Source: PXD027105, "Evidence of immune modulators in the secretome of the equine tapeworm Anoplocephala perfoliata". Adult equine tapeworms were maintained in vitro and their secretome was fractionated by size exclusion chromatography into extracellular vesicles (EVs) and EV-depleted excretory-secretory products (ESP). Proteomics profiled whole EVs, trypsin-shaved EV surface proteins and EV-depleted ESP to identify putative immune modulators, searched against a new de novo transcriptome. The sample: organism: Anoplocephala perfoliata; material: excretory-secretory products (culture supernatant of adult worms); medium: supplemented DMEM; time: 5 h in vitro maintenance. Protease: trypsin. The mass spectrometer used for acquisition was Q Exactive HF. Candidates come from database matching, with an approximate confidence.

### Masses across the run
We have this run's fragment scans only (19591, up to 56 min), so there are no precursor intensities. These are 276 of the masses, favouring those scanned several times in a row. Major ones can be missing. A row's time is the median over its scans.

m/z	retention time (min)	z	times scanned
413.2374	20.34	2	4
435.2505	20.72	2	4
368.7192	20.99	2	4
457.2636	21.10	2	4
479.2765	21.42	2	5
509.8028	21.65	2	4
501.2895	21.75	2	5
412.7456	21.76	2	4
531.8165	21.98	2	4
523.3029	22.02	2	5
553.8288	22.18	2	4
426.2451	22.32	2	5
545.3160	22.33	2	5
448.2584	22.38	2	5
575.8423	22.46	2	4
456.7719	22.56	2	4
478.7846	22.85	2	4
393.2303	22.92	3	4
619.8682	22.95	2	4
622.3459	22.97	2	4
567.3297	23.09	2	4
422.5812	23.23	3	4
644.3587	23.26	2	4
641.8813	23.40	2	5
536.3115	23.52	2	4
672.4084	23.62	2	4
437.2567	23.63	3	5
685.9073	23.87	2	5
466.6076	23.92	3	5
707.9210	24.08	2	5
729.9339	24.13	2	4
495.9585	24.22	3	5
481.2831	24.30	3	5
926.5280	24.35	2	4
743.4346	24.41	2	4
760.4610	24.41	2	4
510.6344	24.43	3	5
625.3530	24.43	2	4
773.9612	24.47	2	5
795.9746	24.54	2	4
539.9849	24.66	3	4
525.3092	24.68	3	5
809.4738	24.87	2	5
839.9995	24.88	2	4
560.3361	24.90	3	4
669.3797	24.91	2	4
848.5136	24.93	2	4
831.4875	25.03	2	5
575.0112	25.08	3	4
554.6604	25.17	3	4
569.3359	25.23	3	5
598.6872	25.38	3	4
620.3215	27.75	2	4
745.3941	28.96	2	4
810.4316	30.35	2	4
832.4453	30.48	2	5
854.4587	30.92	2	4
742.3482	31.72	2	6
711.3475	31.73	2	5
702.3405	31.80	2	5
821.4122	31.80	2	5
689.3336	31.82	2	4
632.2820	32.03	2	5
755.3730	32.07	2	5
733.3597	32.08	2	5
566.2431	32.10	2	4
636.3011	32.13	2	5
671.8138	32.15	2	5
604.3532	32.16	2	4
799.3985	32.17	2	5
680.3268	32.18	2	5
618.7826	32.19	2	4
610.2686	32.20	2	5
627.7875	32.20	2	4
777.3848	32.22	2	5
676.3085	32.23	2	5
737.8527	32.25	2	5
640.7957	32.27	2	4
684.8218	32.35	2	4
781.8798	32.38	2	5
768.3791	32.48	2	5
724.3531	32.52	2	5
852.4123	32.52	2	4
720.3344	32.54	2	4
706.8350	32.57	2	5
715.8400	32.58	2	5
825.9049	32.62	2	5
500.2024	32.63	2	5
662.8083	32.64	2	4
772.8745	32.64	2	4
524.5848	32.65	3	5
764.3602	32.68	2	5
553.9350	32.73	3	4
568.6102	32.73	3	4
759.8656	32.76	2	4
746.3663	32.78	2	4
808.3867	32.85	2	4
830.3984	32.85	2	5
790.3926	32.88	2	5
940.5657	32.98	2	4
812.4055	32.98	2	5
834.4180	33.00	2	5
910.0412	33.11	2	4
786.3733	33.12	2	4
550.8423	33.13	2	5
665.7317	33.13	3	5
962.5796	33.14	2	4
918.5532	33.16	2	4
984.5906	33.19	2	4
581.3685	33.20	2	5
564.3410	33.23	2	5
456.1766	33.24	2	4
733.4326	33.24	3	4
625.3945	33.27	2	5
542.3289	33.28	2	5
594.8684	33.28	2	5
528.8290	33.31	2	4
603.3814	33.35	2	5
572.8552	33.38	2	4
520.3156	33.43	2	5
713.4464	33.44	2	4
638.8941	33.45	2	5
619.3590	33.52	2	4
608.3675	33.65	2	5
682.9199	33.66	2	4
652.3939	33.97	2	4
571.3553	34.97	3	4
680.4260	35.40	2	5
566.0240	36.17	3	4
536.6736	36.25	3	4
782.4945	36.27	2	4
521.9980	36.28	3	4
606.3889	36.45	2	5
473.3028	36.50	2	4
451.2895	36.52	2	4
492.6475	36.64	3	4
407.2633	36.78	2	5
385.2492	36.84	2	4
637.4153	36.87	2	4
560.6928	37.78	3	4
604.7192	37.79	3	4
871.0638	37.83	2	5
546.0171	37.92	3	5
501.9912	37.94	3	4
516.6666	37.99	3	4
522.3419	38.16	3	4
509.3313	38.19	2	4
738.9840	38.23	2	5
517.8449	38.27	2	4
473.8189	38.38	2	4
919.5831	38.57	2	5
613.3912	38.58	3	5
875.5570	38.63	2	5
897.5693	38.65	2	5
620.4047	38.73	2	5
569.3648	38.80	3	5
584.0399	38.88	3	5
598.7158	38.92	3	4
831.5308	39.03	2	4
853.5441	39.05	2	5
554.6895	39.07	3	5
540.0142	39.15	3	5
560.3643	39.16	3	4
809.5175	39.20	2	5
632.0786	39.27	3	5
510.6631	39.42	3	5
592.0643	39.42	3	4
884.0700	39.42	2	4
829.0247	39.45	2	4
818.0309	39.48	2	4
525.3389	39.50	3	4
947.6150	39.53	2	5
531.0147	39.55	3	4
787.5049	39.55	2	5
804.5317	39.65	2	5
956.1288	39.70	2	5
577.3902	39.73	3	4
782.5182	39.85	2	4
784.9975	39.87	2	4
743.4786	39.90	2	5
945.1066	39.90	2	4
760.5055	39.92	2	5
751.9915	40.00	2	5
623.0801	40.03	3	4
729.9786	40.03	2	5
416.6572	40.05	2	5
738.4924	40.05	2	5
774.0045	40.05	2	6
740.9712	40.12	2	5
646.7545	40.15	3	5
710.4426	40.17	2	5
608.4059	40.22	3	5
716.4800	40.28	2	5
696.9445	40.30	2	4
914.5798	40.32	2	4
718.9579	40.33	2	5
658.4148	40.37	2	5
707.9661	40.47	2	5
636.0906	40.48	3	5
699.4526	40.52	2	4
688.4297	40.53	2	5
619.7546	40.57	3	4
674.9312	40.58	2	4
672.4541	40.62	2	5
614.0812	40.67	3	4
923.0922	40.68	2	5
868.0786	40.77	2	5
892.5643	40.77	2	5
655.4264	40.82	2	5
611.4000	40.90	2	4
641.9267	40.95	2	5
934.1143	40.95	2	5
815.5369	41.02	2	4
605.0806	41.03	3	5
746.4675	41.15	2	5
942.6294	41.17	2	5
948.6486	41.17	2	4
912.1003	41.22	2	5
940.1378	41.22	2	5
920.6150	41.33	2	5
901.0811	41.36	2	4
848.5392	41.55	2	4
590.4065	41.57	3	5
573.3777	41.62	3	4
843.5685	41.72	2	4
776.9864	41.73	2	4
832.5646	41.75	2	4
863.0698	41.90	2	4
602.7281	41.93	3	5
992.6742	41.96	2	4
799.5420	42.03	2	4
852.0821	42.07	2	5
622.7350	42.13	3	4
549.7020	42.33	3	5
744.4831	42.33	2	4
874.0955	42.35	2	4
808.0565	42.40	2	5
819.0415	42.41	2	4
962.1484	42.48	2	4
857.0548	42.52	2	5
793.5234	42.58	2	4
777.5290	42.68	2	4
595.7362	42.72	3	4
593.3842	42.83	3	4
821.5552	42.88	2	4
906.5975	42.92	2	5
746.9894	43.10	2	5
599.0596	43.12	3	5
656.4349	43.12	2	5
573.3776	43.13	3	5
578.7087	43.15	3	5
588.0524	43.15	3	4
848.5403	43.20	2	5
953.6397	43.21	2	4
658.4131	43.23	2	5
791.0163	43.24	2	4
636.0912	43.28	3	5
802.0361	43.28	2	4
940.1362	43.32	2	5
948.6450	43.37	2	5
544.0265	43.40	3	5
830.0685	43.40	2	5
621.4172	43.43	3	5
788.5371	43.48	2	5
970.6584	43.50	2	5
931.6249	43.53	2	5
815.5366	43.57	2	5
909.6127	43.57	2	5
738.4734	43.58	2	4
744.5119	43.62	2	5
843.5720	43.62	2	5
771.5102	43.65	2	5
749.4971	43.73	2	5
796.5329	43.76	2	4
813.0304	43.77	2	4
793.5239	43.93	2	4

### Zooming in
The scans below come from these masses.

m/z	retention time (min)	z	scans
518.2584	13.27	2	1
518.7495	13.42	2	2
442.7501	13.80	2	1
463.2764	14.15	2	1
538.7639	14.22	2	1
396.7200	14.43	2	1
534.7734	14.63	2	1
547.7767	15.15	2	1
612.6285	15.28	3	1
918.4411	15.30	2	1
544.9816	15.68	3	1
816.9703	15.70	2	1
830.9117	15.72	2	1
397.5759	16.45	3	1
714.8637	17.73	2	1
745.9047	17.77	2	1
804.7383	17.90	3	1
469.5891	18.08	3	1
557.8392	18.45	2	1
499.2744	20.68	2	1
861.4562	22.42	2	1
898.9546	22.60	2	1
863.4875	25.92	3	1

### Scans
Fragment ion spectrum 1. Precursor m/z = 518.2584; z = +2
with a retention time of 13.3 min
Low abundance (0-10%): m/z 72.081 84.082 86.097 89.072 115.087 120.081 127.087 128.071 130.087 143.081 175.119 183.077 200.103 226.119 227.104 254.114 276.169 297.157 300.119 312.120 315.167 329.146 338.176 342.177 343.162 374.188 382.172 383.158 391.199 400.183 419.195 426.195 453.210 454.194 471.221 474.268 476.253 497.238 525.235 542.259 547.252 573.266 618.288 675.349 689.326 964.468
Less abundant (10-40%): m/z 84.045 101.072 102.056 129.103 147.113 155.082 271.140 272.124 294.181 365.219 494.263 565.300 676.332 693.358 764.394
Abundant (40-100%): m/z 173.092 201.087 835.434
Likeliest peptide: AEAAQAEAFK
Estimated confidence: 99%
Fragment assignments:
a2	173.092
b2	201.087
y8	835.434
b3	272.124
imm(E)	102.056
y7	764.394
y5	565.300
y3	365.219
y6	693.358
y6-17	676.332
y1	147.113
y2	294.181
internal AAQ	271.140
imm(E-18)	84.045
y1-18	129.103
y4	494.263
imm(Q)	101.072
internal AQ	200.103
imm(K-17)	84.082
internal AA-28	115.087
internal AA	143.081
y6-18	675.349
b6	542.259
b4	343.162
b5	471.221
y1-17	130.087
y6-18^2	338.176
internal AAQA	342.177
internal EAAQ	400.183
b3-18	254.114
b5-17	454.194
b2-18	183.077
imm(F)	120.081
b5-18	453.210
internal QAE	329.146
internal AEAF	419.195
a4	315.167
y7-17^2	374.188
y2-18	276.169
y4-18	476.253
b6-17	525.235
y9	964.468

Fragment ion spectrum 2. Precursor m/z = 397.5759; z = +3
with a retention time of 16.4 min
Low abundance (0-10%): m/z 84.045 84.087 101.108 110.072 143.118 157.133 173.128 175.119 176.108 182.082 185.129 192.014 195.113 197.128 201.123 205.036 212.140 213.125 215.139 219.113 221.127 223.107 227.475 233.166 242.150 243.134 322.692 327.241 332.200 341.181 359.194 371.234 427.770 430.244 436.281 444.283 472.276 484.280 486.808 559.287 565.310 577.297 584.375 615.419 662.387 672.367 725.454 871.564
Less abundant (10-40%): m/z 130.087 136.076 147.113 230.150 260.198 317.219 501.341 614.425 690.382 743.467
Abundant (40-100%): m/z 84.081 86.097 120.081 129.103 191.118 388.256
Likeliest peptide: AFTKELIAGLK
Estimated confidence: 99%
Fragment assignments:
imm(L/I)	86.097
imm(F)	120.081
y1-18	129.103
y4	388.256
imm(K-17)	84.081
a2	191.118
y1	147.113
y7	743.467
y3	317.219
y1-17	130.087
internal TK	230.150
y5	501.341
y6	614.425
b6	690.382
y2	260.198
b2	219.113
b5	577.297
internal IAG	242.150
b5-18	559.287
internal IA	185.129
imm(E-18)	84.045
y7-18	725.454
b4-18	430.244
internal TKE	359.194
y9^2	486.808
b6-18	672.367
a6	662.387
internal TKEL	472.276
internal EL	243.134
internal EL-28	215.139
internal TK-18	212.140
y8	871.564
imm(K)	101.108
internal TKE-18	341.181
y8^2	436.281
y8-17^2	427.770
internal IA-28	157.133

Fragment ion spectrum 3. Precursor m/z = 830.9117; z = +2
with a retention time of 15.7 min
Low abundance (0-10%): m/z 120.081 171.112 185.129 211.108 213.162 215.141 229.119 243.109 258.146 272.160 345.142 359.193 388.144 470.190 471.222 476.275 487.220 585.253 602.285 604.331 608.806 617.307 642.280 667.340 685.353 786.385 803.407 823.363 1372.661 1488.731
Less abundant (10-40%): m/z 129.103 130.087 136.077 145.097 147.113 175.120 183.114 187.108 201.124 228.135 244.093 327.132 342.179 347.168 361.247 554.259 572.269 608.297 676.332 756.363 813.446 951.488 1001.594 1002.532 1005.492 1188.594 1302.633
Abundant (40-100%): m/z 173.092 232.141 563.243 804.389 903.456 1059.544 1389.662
Likeliest peptide: TAVSNEGVVQISEN(deam)GR
Estimated confidence: 99%
Fragment assignments:
y2	232.141
y8	903.456
y10	1059.544
b2	173.092
y13	1389.662
y7	804.389
y5	563.243
internal IS	201.124
a2	145.097
y3	347.168
y11	1188.594
y6	676.332
internal IS-18	183.114
internal VQ	228.135
y12	1302.633
internal VS	187.108
y1	175.120
y9	1002.532
internal NE	244.093
b4	359.193
b6	602.285
b7-17	642.280
b3	272.160
y14	1488.731
internal AV	171.112
b6-17	585.253
internal AVS	258.146
y7-18	786.385
internal SNEG	388.144

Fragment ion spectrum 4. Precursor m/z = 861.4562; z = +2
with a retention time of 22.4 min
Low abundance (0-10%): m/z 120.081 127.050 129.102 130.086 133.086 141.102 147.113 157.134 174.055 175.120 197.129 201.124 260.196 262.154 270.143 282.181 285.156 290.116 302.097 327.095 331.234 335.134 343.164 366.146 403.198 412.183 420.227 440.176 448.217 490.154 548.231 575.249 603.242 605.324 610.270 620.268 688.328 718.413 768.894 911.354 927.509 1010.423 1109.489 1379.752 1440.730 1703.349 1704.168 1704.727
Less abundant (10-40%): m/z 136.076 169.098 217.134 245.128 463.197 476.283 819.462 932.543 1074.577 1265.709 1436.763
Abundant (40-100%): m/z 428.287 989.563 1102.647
Likeliest peptide: GDIGNYLGLTIETISR
Estimated confidence: 99%
Fragment assignments:
y9	989.563
y10	1102.647
y7	819.462
y11	1265.709
y8	932.543
imm(Y)	136.076
y13	1436.763
y4	476.283
y2-17	245.128
y5	605.324
b6-17	603.242
y1	175.120
b5-17	440.176
y6	718.413
y12	1379.752
b6	620.268
internal IS	201.124
internal GNY	335.134
y2	262.154
internal IGNY	448.217
internal IGN	285.156
b4	343.164

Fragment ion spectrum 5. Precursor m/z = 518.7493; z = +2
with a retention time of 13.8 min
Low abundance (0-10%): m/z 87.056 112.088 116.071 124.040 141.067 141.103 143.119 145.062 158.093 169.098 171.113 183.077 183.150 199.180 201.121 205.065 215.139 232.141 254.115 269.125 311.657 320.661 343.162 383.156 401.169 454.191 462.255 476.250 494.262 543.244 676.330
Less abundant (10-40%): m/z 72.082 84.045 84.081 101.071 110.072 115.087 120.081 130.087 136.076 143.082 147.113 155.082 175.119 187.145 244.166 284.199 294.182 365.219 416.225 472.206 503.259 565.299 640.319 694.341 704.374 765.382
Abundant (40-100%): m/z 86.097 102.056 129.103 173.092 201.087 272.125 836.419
Against scan 1, the neutral mass is about 0.98 Da heavier. Recurring here: scan 1's b2, b3, b4, y1, y2, y3, y4 and y5. Shifted by that mass: scan 1's b5 to 472.206, b6 to 543.244, y6 to 694.341, y7 to 765.382, y8 to 836.419.
Likeliest peptide: AEAAQ(deam)AEAFK
Estimated confidence: 99%
Fragment assignments:
b2	201.087
a2	173.092
y8	836.419
imm(E)	102.056
y1-18	129.103
b3	272.125
imm(K-17)	84.081
y1	147.113
y7	765.382
y6	694.341
y5	565.299
imm(E-18)	84.045
y3	365.219
y2	294.182
imm(F)	120.081
y1-17	130.087
internal AA-28	115.087
internal AA	143.082
b5	472.206
b4	343.162
y4	494.262
b6	543.244
internal EAAQ(deam)	401.169
b5-18	454.191
y6-18	676.330
y4-18	476.250
b3-18	254.115
b2-18	183.077

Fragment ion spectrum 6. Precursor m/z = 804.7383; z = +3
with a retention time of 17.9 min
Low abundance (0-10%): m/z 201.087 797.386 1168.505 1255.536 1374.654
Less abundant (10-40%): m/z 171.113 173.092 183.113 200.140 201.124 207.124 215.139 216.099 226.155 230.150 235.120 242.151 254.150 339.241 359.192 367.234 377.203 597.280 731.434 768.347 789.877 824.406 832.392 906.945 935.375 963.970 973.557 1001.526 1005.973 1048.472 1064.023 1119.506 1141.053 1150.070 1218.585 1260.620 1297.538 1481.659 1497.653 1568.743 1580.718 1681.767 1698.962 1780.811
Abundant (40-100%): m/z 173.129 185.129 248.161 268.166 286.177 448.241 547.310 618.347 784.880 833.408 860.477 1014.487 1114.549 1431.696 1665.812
Likeliest peptide: IATVTNFPHGNDDIDIAVAETKA
Estimated confidence: 95%
Fragment assignments:
y16^2	833.408
b2	185.129
y19^2	1014.487
y4	448.241
y6	618.347
b3-18	268.166
y16	1665.812
y14	1431.696
y15^2	784.880
y21^2	1114.549
b3	286.177
y2-17	201.124
y22^2	1150.070
y16-18^2	824.406
internal ETK	359.192
internal TN	216.099
y17^2	906.945
y15	1568.743
internal PH	235.120
y18^2	963.970
y20^2	1064.023
b4-18	367.234
y19-17^2	1005.973
internal TK	230.150
internal AT	173.092
internal AVA	242.151
y2-18	200.140
internal AV	171.113
internal PH-28	207.124
y22-18^2	1141.053
internal AE	201.087

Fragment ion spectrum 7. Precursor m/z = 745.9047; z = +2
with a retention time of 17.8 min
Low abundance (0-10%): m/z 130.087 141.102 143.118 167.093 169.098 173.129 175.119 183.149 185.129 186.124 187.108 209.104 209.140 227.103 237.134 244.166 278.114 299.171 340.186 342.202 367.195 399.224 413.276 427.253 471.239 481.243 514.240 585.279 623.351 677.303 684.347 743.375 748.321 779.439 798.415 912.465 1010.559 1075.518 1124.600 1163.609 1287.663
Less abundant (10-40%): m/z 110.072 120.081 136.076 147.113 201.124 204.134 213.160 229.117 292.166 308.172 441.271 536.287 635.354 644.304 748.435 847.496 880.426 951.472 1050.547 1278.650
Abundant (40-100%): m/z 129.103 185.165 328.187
Likeliest peptide: VLDLVAHVYNYKG
Estimated confidence: 99%
Fragment assignments:
b3	328.187
a2	185.165
imm(Y)	136.076
b2	213.160
y2	204.134
y8	951.472
imm(H)	110.072
internal VAH	308.172
y7	880.426
y5	644.304
y11	1278.650
b7	748.435
b4	441.271
internal LD	229.117
internal LD-28	201.124
y9	1050.547
internal YK	292.166
b8	847.496
b10	1124.600
y6	743.375
b11	1287.663
internal LDL	342.202
internal AH	209.104
b9	1010.559
y3	367.195
a4	413.276
internal YN	278.114
y2-17	187.108
internal HV	237.134
y2-18	186.124
internal DLVA	399.224
y10	1163.609
y4	481.243
internal HV-28	209.140
internal HVYN	514.240

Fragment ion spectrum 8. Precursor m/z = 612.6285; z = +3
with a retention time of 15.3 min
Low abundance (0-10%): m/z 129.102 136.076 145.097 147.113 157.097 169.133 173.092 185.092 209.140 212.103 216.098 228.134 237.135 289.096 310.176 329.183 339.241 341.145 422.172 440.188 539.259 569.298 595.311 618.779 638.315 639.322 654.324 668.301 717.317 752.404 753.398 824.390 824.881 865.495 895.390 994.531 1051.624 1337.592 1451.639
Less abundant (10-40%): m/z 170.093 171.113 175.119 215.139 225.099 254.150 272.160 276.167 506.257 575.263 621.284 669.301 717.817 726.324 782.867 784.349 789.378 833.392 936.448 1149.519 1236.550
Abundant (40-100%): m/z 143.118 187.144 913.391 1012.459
Likeliest peptide: GITINTSHVEYDTETR
Estimated confidence: 99%
Fragment assignments:
a2	143.118
y7	913.391
y8	1012.459
internal IT-28	187.144
y4	506.257
y12^2	726.324
y2	276.167
y6	784.349
y9	1149.519
b2	171.113
y14^2	833.392
y9^2	575.263
y10	1236.550
b3	272.160
b3-18	254.150
internal IT	215.139
y5	621.284
y13^2	782.867
y12-17^2	717.817
y11^2	669.301
y1	175.119
internal SH	225.099
y10^2	618.779
internal NTSH	440.188
y12-18^2	717.317
internal NT	216.098
imm(Y)	136.076
y12	1451.639
y11	1337.592
y14-17^2	824.881
internal HV-28	209.140
internal HV	237.135
internal TIN	329.183
y14-18^2	824.390
internal IN	228.134

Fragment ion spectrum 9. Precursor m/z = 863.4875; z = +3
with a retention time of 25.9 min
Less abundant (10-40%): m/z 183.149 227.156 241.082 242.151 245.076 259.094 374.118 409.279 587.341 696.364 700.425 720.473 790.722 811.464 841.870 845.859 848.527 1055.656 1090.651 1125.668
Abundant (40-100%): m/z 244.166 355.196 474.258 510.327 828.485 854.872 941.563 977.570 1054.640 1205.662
Likeliest peptide: LPVVTPLQELDEEALIQILTEPK
Estimated confidence: 99%
Fragment assignments:
y2	244.166
b9	977.570
y8	941.563
y7	828.485
b5	510.327
y4	474.258
b11	1205.662
y3-18	355.196
y9	1054.640
b10	1090.651
y5	587.341
internal LQ	242.151
b8	848.527
internal DEE	374.118
internal DE	245.076
b7	720.473
y6	700.425
y10	1125.668
internal EE	259.094
b4	409.279
y7-17	811.464
a2	183.149
internal EE-18	241.082

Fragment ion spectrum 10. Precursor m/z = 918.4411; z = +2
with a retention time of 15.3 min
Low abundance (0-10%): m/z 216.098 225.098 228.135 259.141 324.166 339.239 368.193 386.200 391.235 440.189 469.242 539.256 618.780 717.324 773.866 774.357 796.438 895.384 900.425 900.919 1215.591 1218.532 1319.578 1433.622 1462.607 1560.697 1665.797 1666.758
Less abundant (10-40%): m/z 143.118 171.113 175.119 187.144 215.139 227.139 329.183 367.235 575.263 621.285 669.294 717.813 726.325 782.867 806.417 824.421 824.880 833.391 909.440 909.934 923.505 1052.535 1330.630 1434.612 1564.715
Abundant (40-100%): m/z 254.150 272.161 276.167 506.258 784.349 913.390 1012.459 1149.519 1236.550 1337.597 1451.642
The same neutral mass as scan 8, at another charge and at about the same time. Shared peaks include that scan's y9^2, y10, y10^2, y11, y12, y12^2, y13^2 and y14^2.
Likeliest peptide: GITINTSHVEYDTETR
Estimated confidence: 99%
Fragment assignments:
y12	1451.642
y7	913.390
y8	1012.459
y10	1236.550
y9	1149.519
y4	506.258
b3	272.161
y11	1337.597
y2	276.167
b3-18	254.150
y6	784.349
a2	143.118
b2	171.113
y14^2	833.391
y12^2	726.325
precursor-17^2	909.934
y13^2	782.867
internal IT-28	187.144
y12-17	1434.612
y5	621.285
b4-18	367.235
y9^2	575.263
b8	824.421
precursor-18^2	909.440
b9	923.505
y13	1564.715
y1	175.119
b12	1330.630
internal TIN	329.183
b10	1052.535
internal IT	215.139
b8-18	806.417
y12-17^2	717.813
y14-17^2	824.880
internal NT	216.098
y10^2	618.780
y12-18	1433.622
internal IN	228.135
y7-18	895.384
y2-17	259.141
internal SH	225.098
y10-18	1218.532
y11-18	1319.578
b11	1215.591
y13-17^2	774.357
internal SHV	324.166
y12-18^2	717.324
internal NTSH	440.189
y13-18^2	773.866

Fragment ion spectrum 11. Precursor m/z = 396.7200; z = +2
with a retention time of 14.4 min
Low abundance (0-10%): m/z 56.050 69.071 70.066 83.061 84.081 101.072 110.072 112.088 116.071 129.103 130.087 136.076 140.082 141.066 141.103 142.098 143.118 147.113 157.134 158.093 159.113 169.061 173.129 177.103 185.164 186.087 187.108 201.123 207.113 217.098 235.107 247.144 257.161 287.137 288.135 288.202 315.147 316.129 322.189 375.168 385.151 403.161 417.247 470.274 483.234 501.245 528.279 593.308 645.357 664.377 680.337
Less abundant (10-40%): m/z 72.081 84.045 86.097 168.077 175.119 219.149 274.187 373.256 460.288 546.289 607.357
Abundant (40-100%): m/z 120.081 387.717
Likeliest peptide: QGFSVVR
Estimated confidence: 98%
Fragment assignments:
imm(F)	120.081
precursor-18^2	387.717
y4	460.288
y1	175.119
imm(V)	72.081
y2	274.187
b2-18	168.077
y3	373.256
imm(Q-17)	84.045
y5	607.357
a1	101.072
b2-17	169.061
a2	158.093
y2-17	257.161
y6	664.377
internal FS-28	207.113
b3-17	316.129
b5-18	501.245
b4-17	403.161
internal FS-18	217.098
internal SV	187.108
internal SV-28	159.113
b2	186.087
internal FS	235.107
imm(R-17)	112.088
b3-18	315.147

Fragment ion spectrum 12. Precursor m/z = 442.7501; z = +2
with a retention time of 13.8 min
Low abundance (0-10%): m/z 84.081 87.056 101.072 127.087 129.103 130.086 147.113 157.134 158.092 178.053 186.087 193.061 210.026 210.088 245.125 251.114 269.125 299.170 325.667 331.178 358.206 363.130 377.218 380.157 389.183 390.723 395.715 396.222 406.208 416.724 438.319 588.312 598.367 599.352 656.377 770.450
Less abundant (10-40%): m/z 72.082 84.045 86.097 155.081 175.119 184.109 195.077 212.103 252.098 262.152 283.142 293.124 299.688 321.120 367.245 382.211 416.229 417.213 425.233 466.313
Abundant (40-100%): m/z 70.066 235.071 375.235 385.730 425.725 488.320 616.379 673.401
Likeliest peptide: NPGQILSR
Estimated confidence: 99%
Fragment assignments:
imm(P)	70.066
y3	375.235
y6	673.401
y5	616.379
y7^2	385.730
y4	488.320
imm(L/I)	86.097
y2	262.152
y1	175.119
b2	212.103
b2-17	195.077
internal PGQ	283.142
b3-17	252.098
a2	184.109
imm(Q-17)	84.045
y5-18^2	299.688
internal PG	155.081
y5-17	599.352
y7-17^2	377.218
imm(Q)	101.072
a1	87.056
y2-17	245.125
y5-18	598.367
internal GQ	186.087
b3	269.125
y6-17	656.377
internal PGQI	396.222
y7	770.450
b3-18	251.114
b4-17	380.157
y3-17	358.206
y1-17	158.092
internal PG-28	127.087
internal GQI	299.170

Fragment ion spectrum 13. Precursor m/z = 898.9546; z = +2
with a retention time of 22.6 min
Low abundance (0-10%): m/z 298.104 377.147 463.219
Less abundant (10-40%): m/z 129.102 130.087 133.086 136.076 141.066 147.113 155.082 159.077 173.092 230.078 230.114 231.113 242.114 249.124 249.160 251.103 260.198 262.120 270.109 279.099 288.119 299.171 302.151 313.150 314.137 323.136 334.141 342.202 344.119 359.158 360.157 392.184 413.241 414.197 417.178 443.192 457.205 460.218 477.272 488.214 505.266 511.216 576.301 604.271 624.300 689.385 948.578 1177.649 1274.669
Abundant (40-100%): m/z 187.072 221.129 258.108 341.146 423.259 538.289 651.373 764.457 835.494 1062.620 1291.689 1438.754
Likeliest peptide: ADATFNDNLALLDYLK
Estimated confidence: 99%
Fragment assignments:
y7	835.494
y11	1291.689
y4	538.289
b2	187.072
y5	651.373
y6	764.457
b4-18	341.146
b3	258.108
y3	423.259
y12	1438.754
internal TF-28	221.129
y9	1062.620
y10	1177.649
y1	147.113
internal DAT-18	270.109
y8	948.578
imm(Y)	136.076
y2	260.198
b4	359.158
internal LDY	392.184
y1-18	129.102
y1-17	130.087
a2	159.077
internal ND	230.078
internal DAT	288.119
internal AT	173.092
internal DY	279.099
internal FN	262.120
y11-17	1274.669
internal DNLA	414.197
b5-18	488.214
internal TF	249.124
internal LLD	342.202
internal NDN	344.119
internal DY-28	251.103
internal AT-18	155.082
internal NDNL	457.205
internal ALLD	413.241
internal LLDY	505.266
a3	230.114
internal TF-18	231.113
internal NLA	299.171
internal FND	377.147

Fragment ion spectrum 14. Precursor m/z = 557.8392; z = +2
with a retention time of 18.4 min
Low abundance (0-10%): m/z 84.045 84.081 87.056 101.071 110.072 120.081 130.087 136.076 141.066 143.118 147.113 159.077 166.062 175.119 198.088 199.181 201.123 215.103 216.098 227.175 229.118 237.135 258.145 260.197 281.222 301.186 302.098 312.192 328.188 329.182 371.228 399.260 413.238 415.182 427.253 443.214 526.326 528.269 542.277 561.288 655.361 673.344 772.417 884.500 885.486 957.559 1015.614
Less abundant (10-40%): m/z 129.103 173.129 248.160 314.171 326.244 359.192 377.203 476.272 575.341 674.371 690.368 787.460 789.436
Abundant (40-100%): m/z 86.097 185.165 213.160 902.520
Likeliest peptide: VLLVDVVETK
Estimated confidence: 99%
Fragment assignments:
imm(L/I)	86.097
a2	185.165
b2	213.160
y8	902.520
y7	789.436
y6	690.368
y1-18	129.103
y2	248.160
y5	575.341
y3-18	359.192
internal VDV	314.171
y4	476.272
b3	326.244
y3	377.203
internal LVDV	427.253
imm(K-17)	84.081
internal LVD	328.188
internal LL-28	199.181
y1	147.113
y9	1015.614
y7-17	772.417
internal DVVE	443.214
internal VD	215.103
internal VE-28	201.123
y1-17	130.087
internal LL	227.175
y6-17	673.344
internal VE	229.118
imm(E-18)	84.045
internal VDVV	413.238
y8-17	885.486

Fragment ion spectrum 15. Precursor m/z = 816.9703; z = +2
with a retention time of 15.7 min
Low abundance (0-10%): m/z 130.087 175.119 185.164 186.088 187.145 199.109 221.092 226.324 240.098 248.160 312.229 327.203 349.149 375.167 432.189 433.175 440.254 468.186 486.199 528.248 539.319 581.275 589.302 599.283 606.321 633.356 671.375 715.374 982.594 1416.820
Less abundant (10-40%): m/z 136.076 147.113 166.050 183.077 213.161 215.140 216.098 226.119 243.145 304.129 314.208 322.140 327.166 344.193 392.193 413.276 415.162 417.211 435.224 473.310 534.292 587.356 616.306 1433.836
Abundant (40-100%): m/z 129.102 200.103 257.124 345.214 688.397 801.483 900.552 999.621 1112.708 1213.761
Likeliest peptide: AQGYTLVVITNKPTK
Estimated confidence: 99%
Fragment assignments:
y8	900.552
b2	200.103
y9	999.621
y7	801.483
b3	257.124
y3	345.214
y11	1213.761
y6	688.397
y1-18	129.102
y10	1112.708
y13	1433.836
b2-17	183.077
internal NK	243.145
internal TNK	344.193
y4	473.310
imm(Y)	136.076
internal GYT	322.140
internal GYT-18	304.129
internal TLV	314.208
y1	147.113
y5	587.356
internal TL	215.140
internal GYTL	435.224
internal LV	213.161
internal TLVV	413.276
b6-18	616.306
internal TN	216.098
y1-17	130.087
internal LVV	312.229
y2	248.160
internal QGY	349.149
internal TL-28	187.145
b3-17	240.098
y3-18	327.203
internal LV-28	185.164
b7-18	715.374
y6-17	671.375
internal PT	199.109
internal GY	221.092
y9-17	982.594
y13-17	1416.820
internal QG	186.088

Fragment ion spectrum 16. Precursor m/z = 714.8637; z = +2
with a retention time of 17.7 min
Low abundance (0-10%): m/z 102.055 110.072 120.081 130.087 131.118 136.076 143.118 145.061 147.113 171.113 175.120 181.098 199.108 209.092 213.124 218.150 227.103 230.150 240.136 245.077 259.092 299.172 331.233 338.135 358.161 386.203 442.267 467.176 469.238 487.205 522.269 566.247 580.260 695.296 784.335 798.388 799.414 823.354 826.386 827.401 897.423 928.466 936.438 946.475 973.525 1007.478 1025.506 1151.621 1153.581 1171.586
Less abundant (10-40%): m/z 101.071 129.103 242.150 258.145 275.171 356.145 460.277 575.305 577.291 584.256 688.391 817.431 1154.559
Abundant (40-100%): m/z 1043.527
Likeliest peptide: SGIQPEELDELAK
Estimated confidence: 99%
Fragment assignments:
y9	1043.527
b3	258.145
imm(Q)	101.071
y10-18^2	577.291
y10-17	1154.559
internal IQ	242.150
y6	688.391
internal PEELD	584.256
y5	575.305
internal PEE	356.145
y1-18	129.103
y4	460.277
y7	817.431
y8	946.475
y1	147.113
y9^2	522.269
y2	218.150
internal PE	227.103
a3	230.150
b4	386.203
internal ELD	358.161
internal PE-18	209.092
internal GI-28	143.118
internal EE	259.092
y3	331.233
internal GI	171.113
y1-17	130.087
y10-18	1153.581
y8-18	928.466
internal PE-28	199.108
imm(E)	102.055
b2	145.061
internal EELD	487.205
internal PEE-18	338.135
y10	1171.586
y7-18	799.414
internal DE	245.077
y4-18	442.267
b3-18	240.136
internal GIQ	299.172

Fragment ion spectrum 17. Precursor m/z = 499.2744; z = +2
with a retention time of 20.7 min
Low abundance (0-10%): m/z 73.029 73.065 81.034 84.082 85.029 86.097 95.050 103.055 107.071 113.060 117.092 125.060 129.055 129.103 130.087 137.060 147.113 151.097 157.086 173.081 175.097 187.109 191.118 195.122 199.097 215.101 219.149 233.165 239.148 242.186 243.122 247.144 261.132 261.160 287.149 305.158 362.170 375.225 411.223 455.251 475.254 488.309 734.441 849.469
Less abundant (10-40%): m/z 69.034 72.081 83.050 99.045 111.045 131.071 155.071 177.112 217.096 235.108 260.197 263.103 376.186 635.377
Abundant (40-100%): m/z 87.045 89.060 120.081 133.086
Likeliest peptide: FDVFLDLK via the M+1 peak
Estimated confidence: 99%
Fragment assignments:
imm(F)	120.081
y2	260.197
b2	263.103
imm(V)	72.081
a2	235.108
internal FLD	376.186
y5	635.377
y1	147.113
y3	375.225
y4	488.309
y6	734.441
y1-18	129.103
b3	362.170
imm(L/I)	86.097
imm(K-17)	84.082
internal DVFL	475.254
y7	849.469
y1-17	130.087
y2-18	242.186

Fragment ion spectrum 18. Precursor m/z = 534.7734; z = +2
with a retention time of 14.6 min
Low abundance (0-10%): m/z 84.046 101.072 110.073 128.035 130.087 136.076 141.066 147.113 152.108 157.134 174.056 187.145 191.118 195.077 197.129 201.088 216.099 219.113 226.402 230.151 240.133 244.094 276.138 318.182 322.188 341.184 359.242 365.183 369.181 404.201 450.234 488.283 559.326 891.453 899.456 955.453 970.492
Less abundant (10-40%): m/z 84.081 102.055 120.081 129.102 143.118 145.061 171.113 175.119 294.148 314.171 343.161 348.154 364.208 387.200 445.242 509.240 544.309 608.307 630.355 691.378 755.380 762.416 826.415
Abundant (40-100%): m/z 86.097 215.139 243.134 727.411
Likeliest peptide: LEAFVSQM(ox)K
Estimated confidence: 98%
Fragment assignments:
imm(L/I)	86.097
a2	215.139
b2	243.134
y7-64	762.416
y4	509.240
y7	826.415
y4-64	445.242
y5	608.307
b3	314.171
y1-18	129.102
imm(F)	120.081
y5-64	544.309
imm(K-17)	84.081
y6-64	691.378
y2	294.148
imm(E)	102.055
internal EAF	348.154
y6	755.380
internal AF-28	191.118
internal AF	219.113
y1	147.113
imm(E-18)	84.046
y2-64	230.151
internal AFV	318.182
y8	955.453
y8-64	891.453
internal SQ	216.099
y1-17	130.087
internal EA	201.088
imm(Q)	101.072
y2-18	276.138

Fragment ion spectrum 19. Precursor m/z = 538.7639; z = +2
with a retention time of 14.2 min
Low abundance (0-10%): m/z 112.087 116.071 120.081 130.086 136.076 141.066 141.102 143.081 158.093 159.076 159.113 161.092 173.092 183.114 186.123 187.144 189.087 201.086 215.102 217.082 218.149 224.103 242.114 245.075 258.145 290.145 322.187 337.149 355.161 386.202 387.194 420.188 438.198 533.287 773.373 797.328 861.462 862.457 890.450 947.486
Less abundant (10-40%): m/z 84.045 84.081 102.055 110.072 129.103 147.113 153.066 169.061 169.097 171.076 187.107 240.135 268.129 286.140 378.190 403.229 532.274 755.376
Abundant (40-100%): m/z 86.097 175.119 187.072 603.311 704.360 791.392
Likeliest peptide: EGVSTAELDR
Estimated confidence: 99%
Fragment assignments:
y7	791.392
y5	603.311
y1	175.119
y6	704.360
b2	187.072
imm(L/I)	86.097
y4	532.274
internal VS	187.107
y3	403.229
b2-18	169.061
b3-18	268.129
imm(E-18)	84.045
internal VS-18	169.097
b3	286.140
internal ST-18	171.076
a1	102.055
y7-18	773.373
y2	290.145
b4-18	355.161
a2	159.076
y1-17	158.093
y9	947.486
internal VS-28	159.113
internal TA	173.092
y3-17	386.202
internal ST-28	161.092
internal ST	189.087
a3	258.145
imm(R-17)	112.087
internal AE	201.086
y7-18^2	387.194

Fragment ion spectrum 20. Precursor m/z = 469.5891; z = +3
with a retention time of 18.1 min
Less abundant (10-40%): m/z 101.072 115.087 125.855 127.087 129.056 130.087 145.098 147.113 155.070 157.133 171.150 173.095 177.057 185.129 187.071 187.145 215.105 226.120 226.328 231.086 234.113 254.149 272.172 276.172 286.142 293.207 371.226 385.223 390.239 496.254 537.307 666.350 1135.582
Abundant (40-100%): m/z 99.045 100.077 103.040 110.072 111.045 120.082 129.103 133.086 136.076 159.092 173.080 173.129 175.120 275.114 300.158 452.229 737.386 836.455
Likeliest peptide: ATVDAIVAEFKDK
Estimated confidence: 99%
Fragment assignments:
y6	737.386
y7	836.455
y1-18	129.103
imm(F)	120.082
internal DAI	300.158
a2	145.098
y1	147.113
internal VDA	286.142
b2	173.095
y4	537.307
y1-17	130.087
b3-18	254.149
y5	666.350
y3	390.239

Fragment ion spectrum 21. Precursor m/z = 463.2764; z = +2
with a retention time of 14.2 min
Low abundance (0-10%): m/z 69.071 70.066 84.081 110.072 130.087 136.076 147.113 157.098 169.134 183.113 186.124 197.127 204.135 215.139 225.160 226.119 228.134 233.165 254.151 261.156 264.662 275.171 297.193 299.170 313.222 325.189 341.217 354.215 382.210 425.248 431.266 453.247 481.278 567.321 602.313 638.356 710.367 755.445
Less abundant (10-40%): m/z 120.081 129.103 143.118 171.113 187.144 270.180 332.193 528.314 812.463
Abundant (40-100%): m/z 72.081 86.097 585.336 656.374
Likeliest peptide: IGVAGPVGAGK
Estimated confidence: 99%
Fragment assignments:
imm(L/I)	86.097
imm(V)	72.081
y8	656.374
y7	585.336
b2	171.113
y10	812.463
y4	332.193
y1-18	129.103
y6	528.314
b3	270.180
a2	143.118
internal PVGAG	382.210
y9	755.445
imm(K-17)	84.081
internal GV	157.098
y2	204.135
y3	275.171
imm(P)	70.066
internal PV-28	169.134
y1	147.113
internal GVA	228.134
a4	313.222
internal VAGP	325.189
internal GPV	254.151
y1-17	130.087
internal PV	197.127
y5	431.266
internal AGP	226.119
b4	341.217
y6^2	264.662
y2-18	186.124

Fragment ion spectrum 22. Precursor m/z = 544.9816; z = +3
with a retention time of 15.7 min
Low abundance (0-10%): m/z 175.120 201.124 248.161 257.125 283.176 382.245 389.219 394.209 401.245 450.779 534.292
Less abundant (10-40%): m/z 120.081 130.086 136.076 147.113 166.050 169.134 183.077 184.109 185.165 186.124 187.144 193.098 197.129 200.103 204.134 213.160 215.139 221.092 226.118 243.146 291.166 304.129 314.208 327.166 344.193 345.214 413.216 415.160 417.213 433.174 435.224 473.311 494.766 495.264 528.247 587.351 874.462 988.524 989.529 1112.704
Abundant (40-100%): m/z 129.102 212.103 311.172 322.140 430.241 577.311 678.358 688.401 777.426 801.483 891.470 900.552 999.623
The same neutral mass as scan 15, at another charge and at about the same time. Recurring here: scan 15's y3, y4, y5, y6, y7, y8, y9 and y10.
Likeliest peptide: AQGYTLVVITNKPTK
Estimated confidence: 99%
Fragment assignments:
y8	900.552
y7	801.483
y6	688.401
y1-18	129.102
y9	999.623
internal GYT	322.140
y3	345.214
imm(Y)	136.076
b2-17	183.077
internal GYT-18	304.129
b2	200.103
y1	147.113
y5	587.351
internal TNK	344.193
y4	473.311
y1-17	130.086
internal GYTL	435.224
internal TLV	314.208
y10	1112.704
b3	257.125
y8^2	450.779
y2	248.161
y7^2	401.245

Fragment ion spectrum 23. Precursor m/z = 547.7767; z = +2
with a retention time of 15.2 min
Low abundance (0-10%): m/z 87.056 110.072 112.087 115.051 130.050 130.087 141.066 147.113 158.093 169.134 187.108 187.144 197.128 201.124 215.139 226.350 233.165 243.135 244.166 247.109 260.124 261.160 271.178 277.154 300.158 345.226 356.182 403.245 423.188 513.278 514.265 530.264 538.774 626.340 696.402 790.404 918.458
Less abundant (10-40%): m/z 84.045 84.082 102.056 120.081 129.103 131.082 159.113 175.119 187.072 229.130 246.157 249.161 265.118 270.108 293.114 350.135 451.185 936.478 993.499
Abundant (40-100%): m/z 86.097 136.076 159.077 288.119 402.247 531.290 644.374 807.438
Likeliest peptide: TGEYLEGVAR
Estimated confidence: 99%
Fragment assignments:
y5	531.290
y6	644.374
y7	807.438
b2	159.077
y4	402.247
b3	288.119
imm(L/I)	86.097
imm(Y)	136.076
y1	175.119
imm(E)	102.056
a2	131.082
y8	936.478
internal GE	187.072
imm(E-18)	84.045
y9	993.499
internal EY	293.114
y2	246.157
b3-18	270.108
internal GEY	350.135
internal YL-28	249.161
b4	451.185
internal EY-28	265.118
y2-17	229.130
y5-18	513.278
a4	423.188
a3	260.124
internal LE-28	215.139
y1-17	158.093
internal LE	243.135
internal YL	277.154
internal LEG	300.158
y3	345.226
b2-18	141.066
y7-17	790.404
imm(R-17)	112.087
precursor-18^2	538.774
y5-17	514.265

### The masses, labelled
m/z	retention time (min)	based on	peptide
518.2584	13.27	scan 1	AEAAQAEAFK
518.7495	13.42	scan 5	AEAAQ(deam)AEAFK
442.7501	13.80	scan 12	NPGQILSR
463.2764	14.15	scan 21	IGVAGPVGAGK
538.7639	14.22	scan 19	EGVSTAELDR
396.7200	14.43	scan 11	QGFSVVR
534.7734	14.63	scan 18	LEAFVSQM(ox)K
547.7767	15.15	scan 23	TGEYLEGVAR
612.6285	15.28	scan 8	GITINTSHVEYDTETR
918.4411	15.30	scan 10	GITINTSHVEYDTETR
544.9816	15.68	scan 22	AQGYTLVVITNKPTK
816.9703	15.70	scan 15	AQGYTLVVITNKPTK
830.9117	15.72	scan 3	TAVSNEGVVQISEN(deam)GR
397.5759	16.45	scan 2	AFTKELIAGLK
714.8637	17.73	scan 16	SGIQPEELDELAK
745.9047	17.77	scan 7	VLDLVAHVYNYKG
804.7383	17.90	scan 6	IATVTNFPHGNDDIDIAVAETKA
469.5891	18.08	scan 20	ATVDAIVAEFKDK
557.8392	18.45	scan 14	VLLVDVVETK
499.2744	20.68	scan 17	FDVFLDLK via the M+1 peak
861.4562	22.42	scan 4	GDIGNYLGLTIETISR
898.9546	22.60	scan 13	ADATFNDNLALLDYLK
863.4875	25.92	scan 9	LPVVTPLQELDEEALIQILTEPK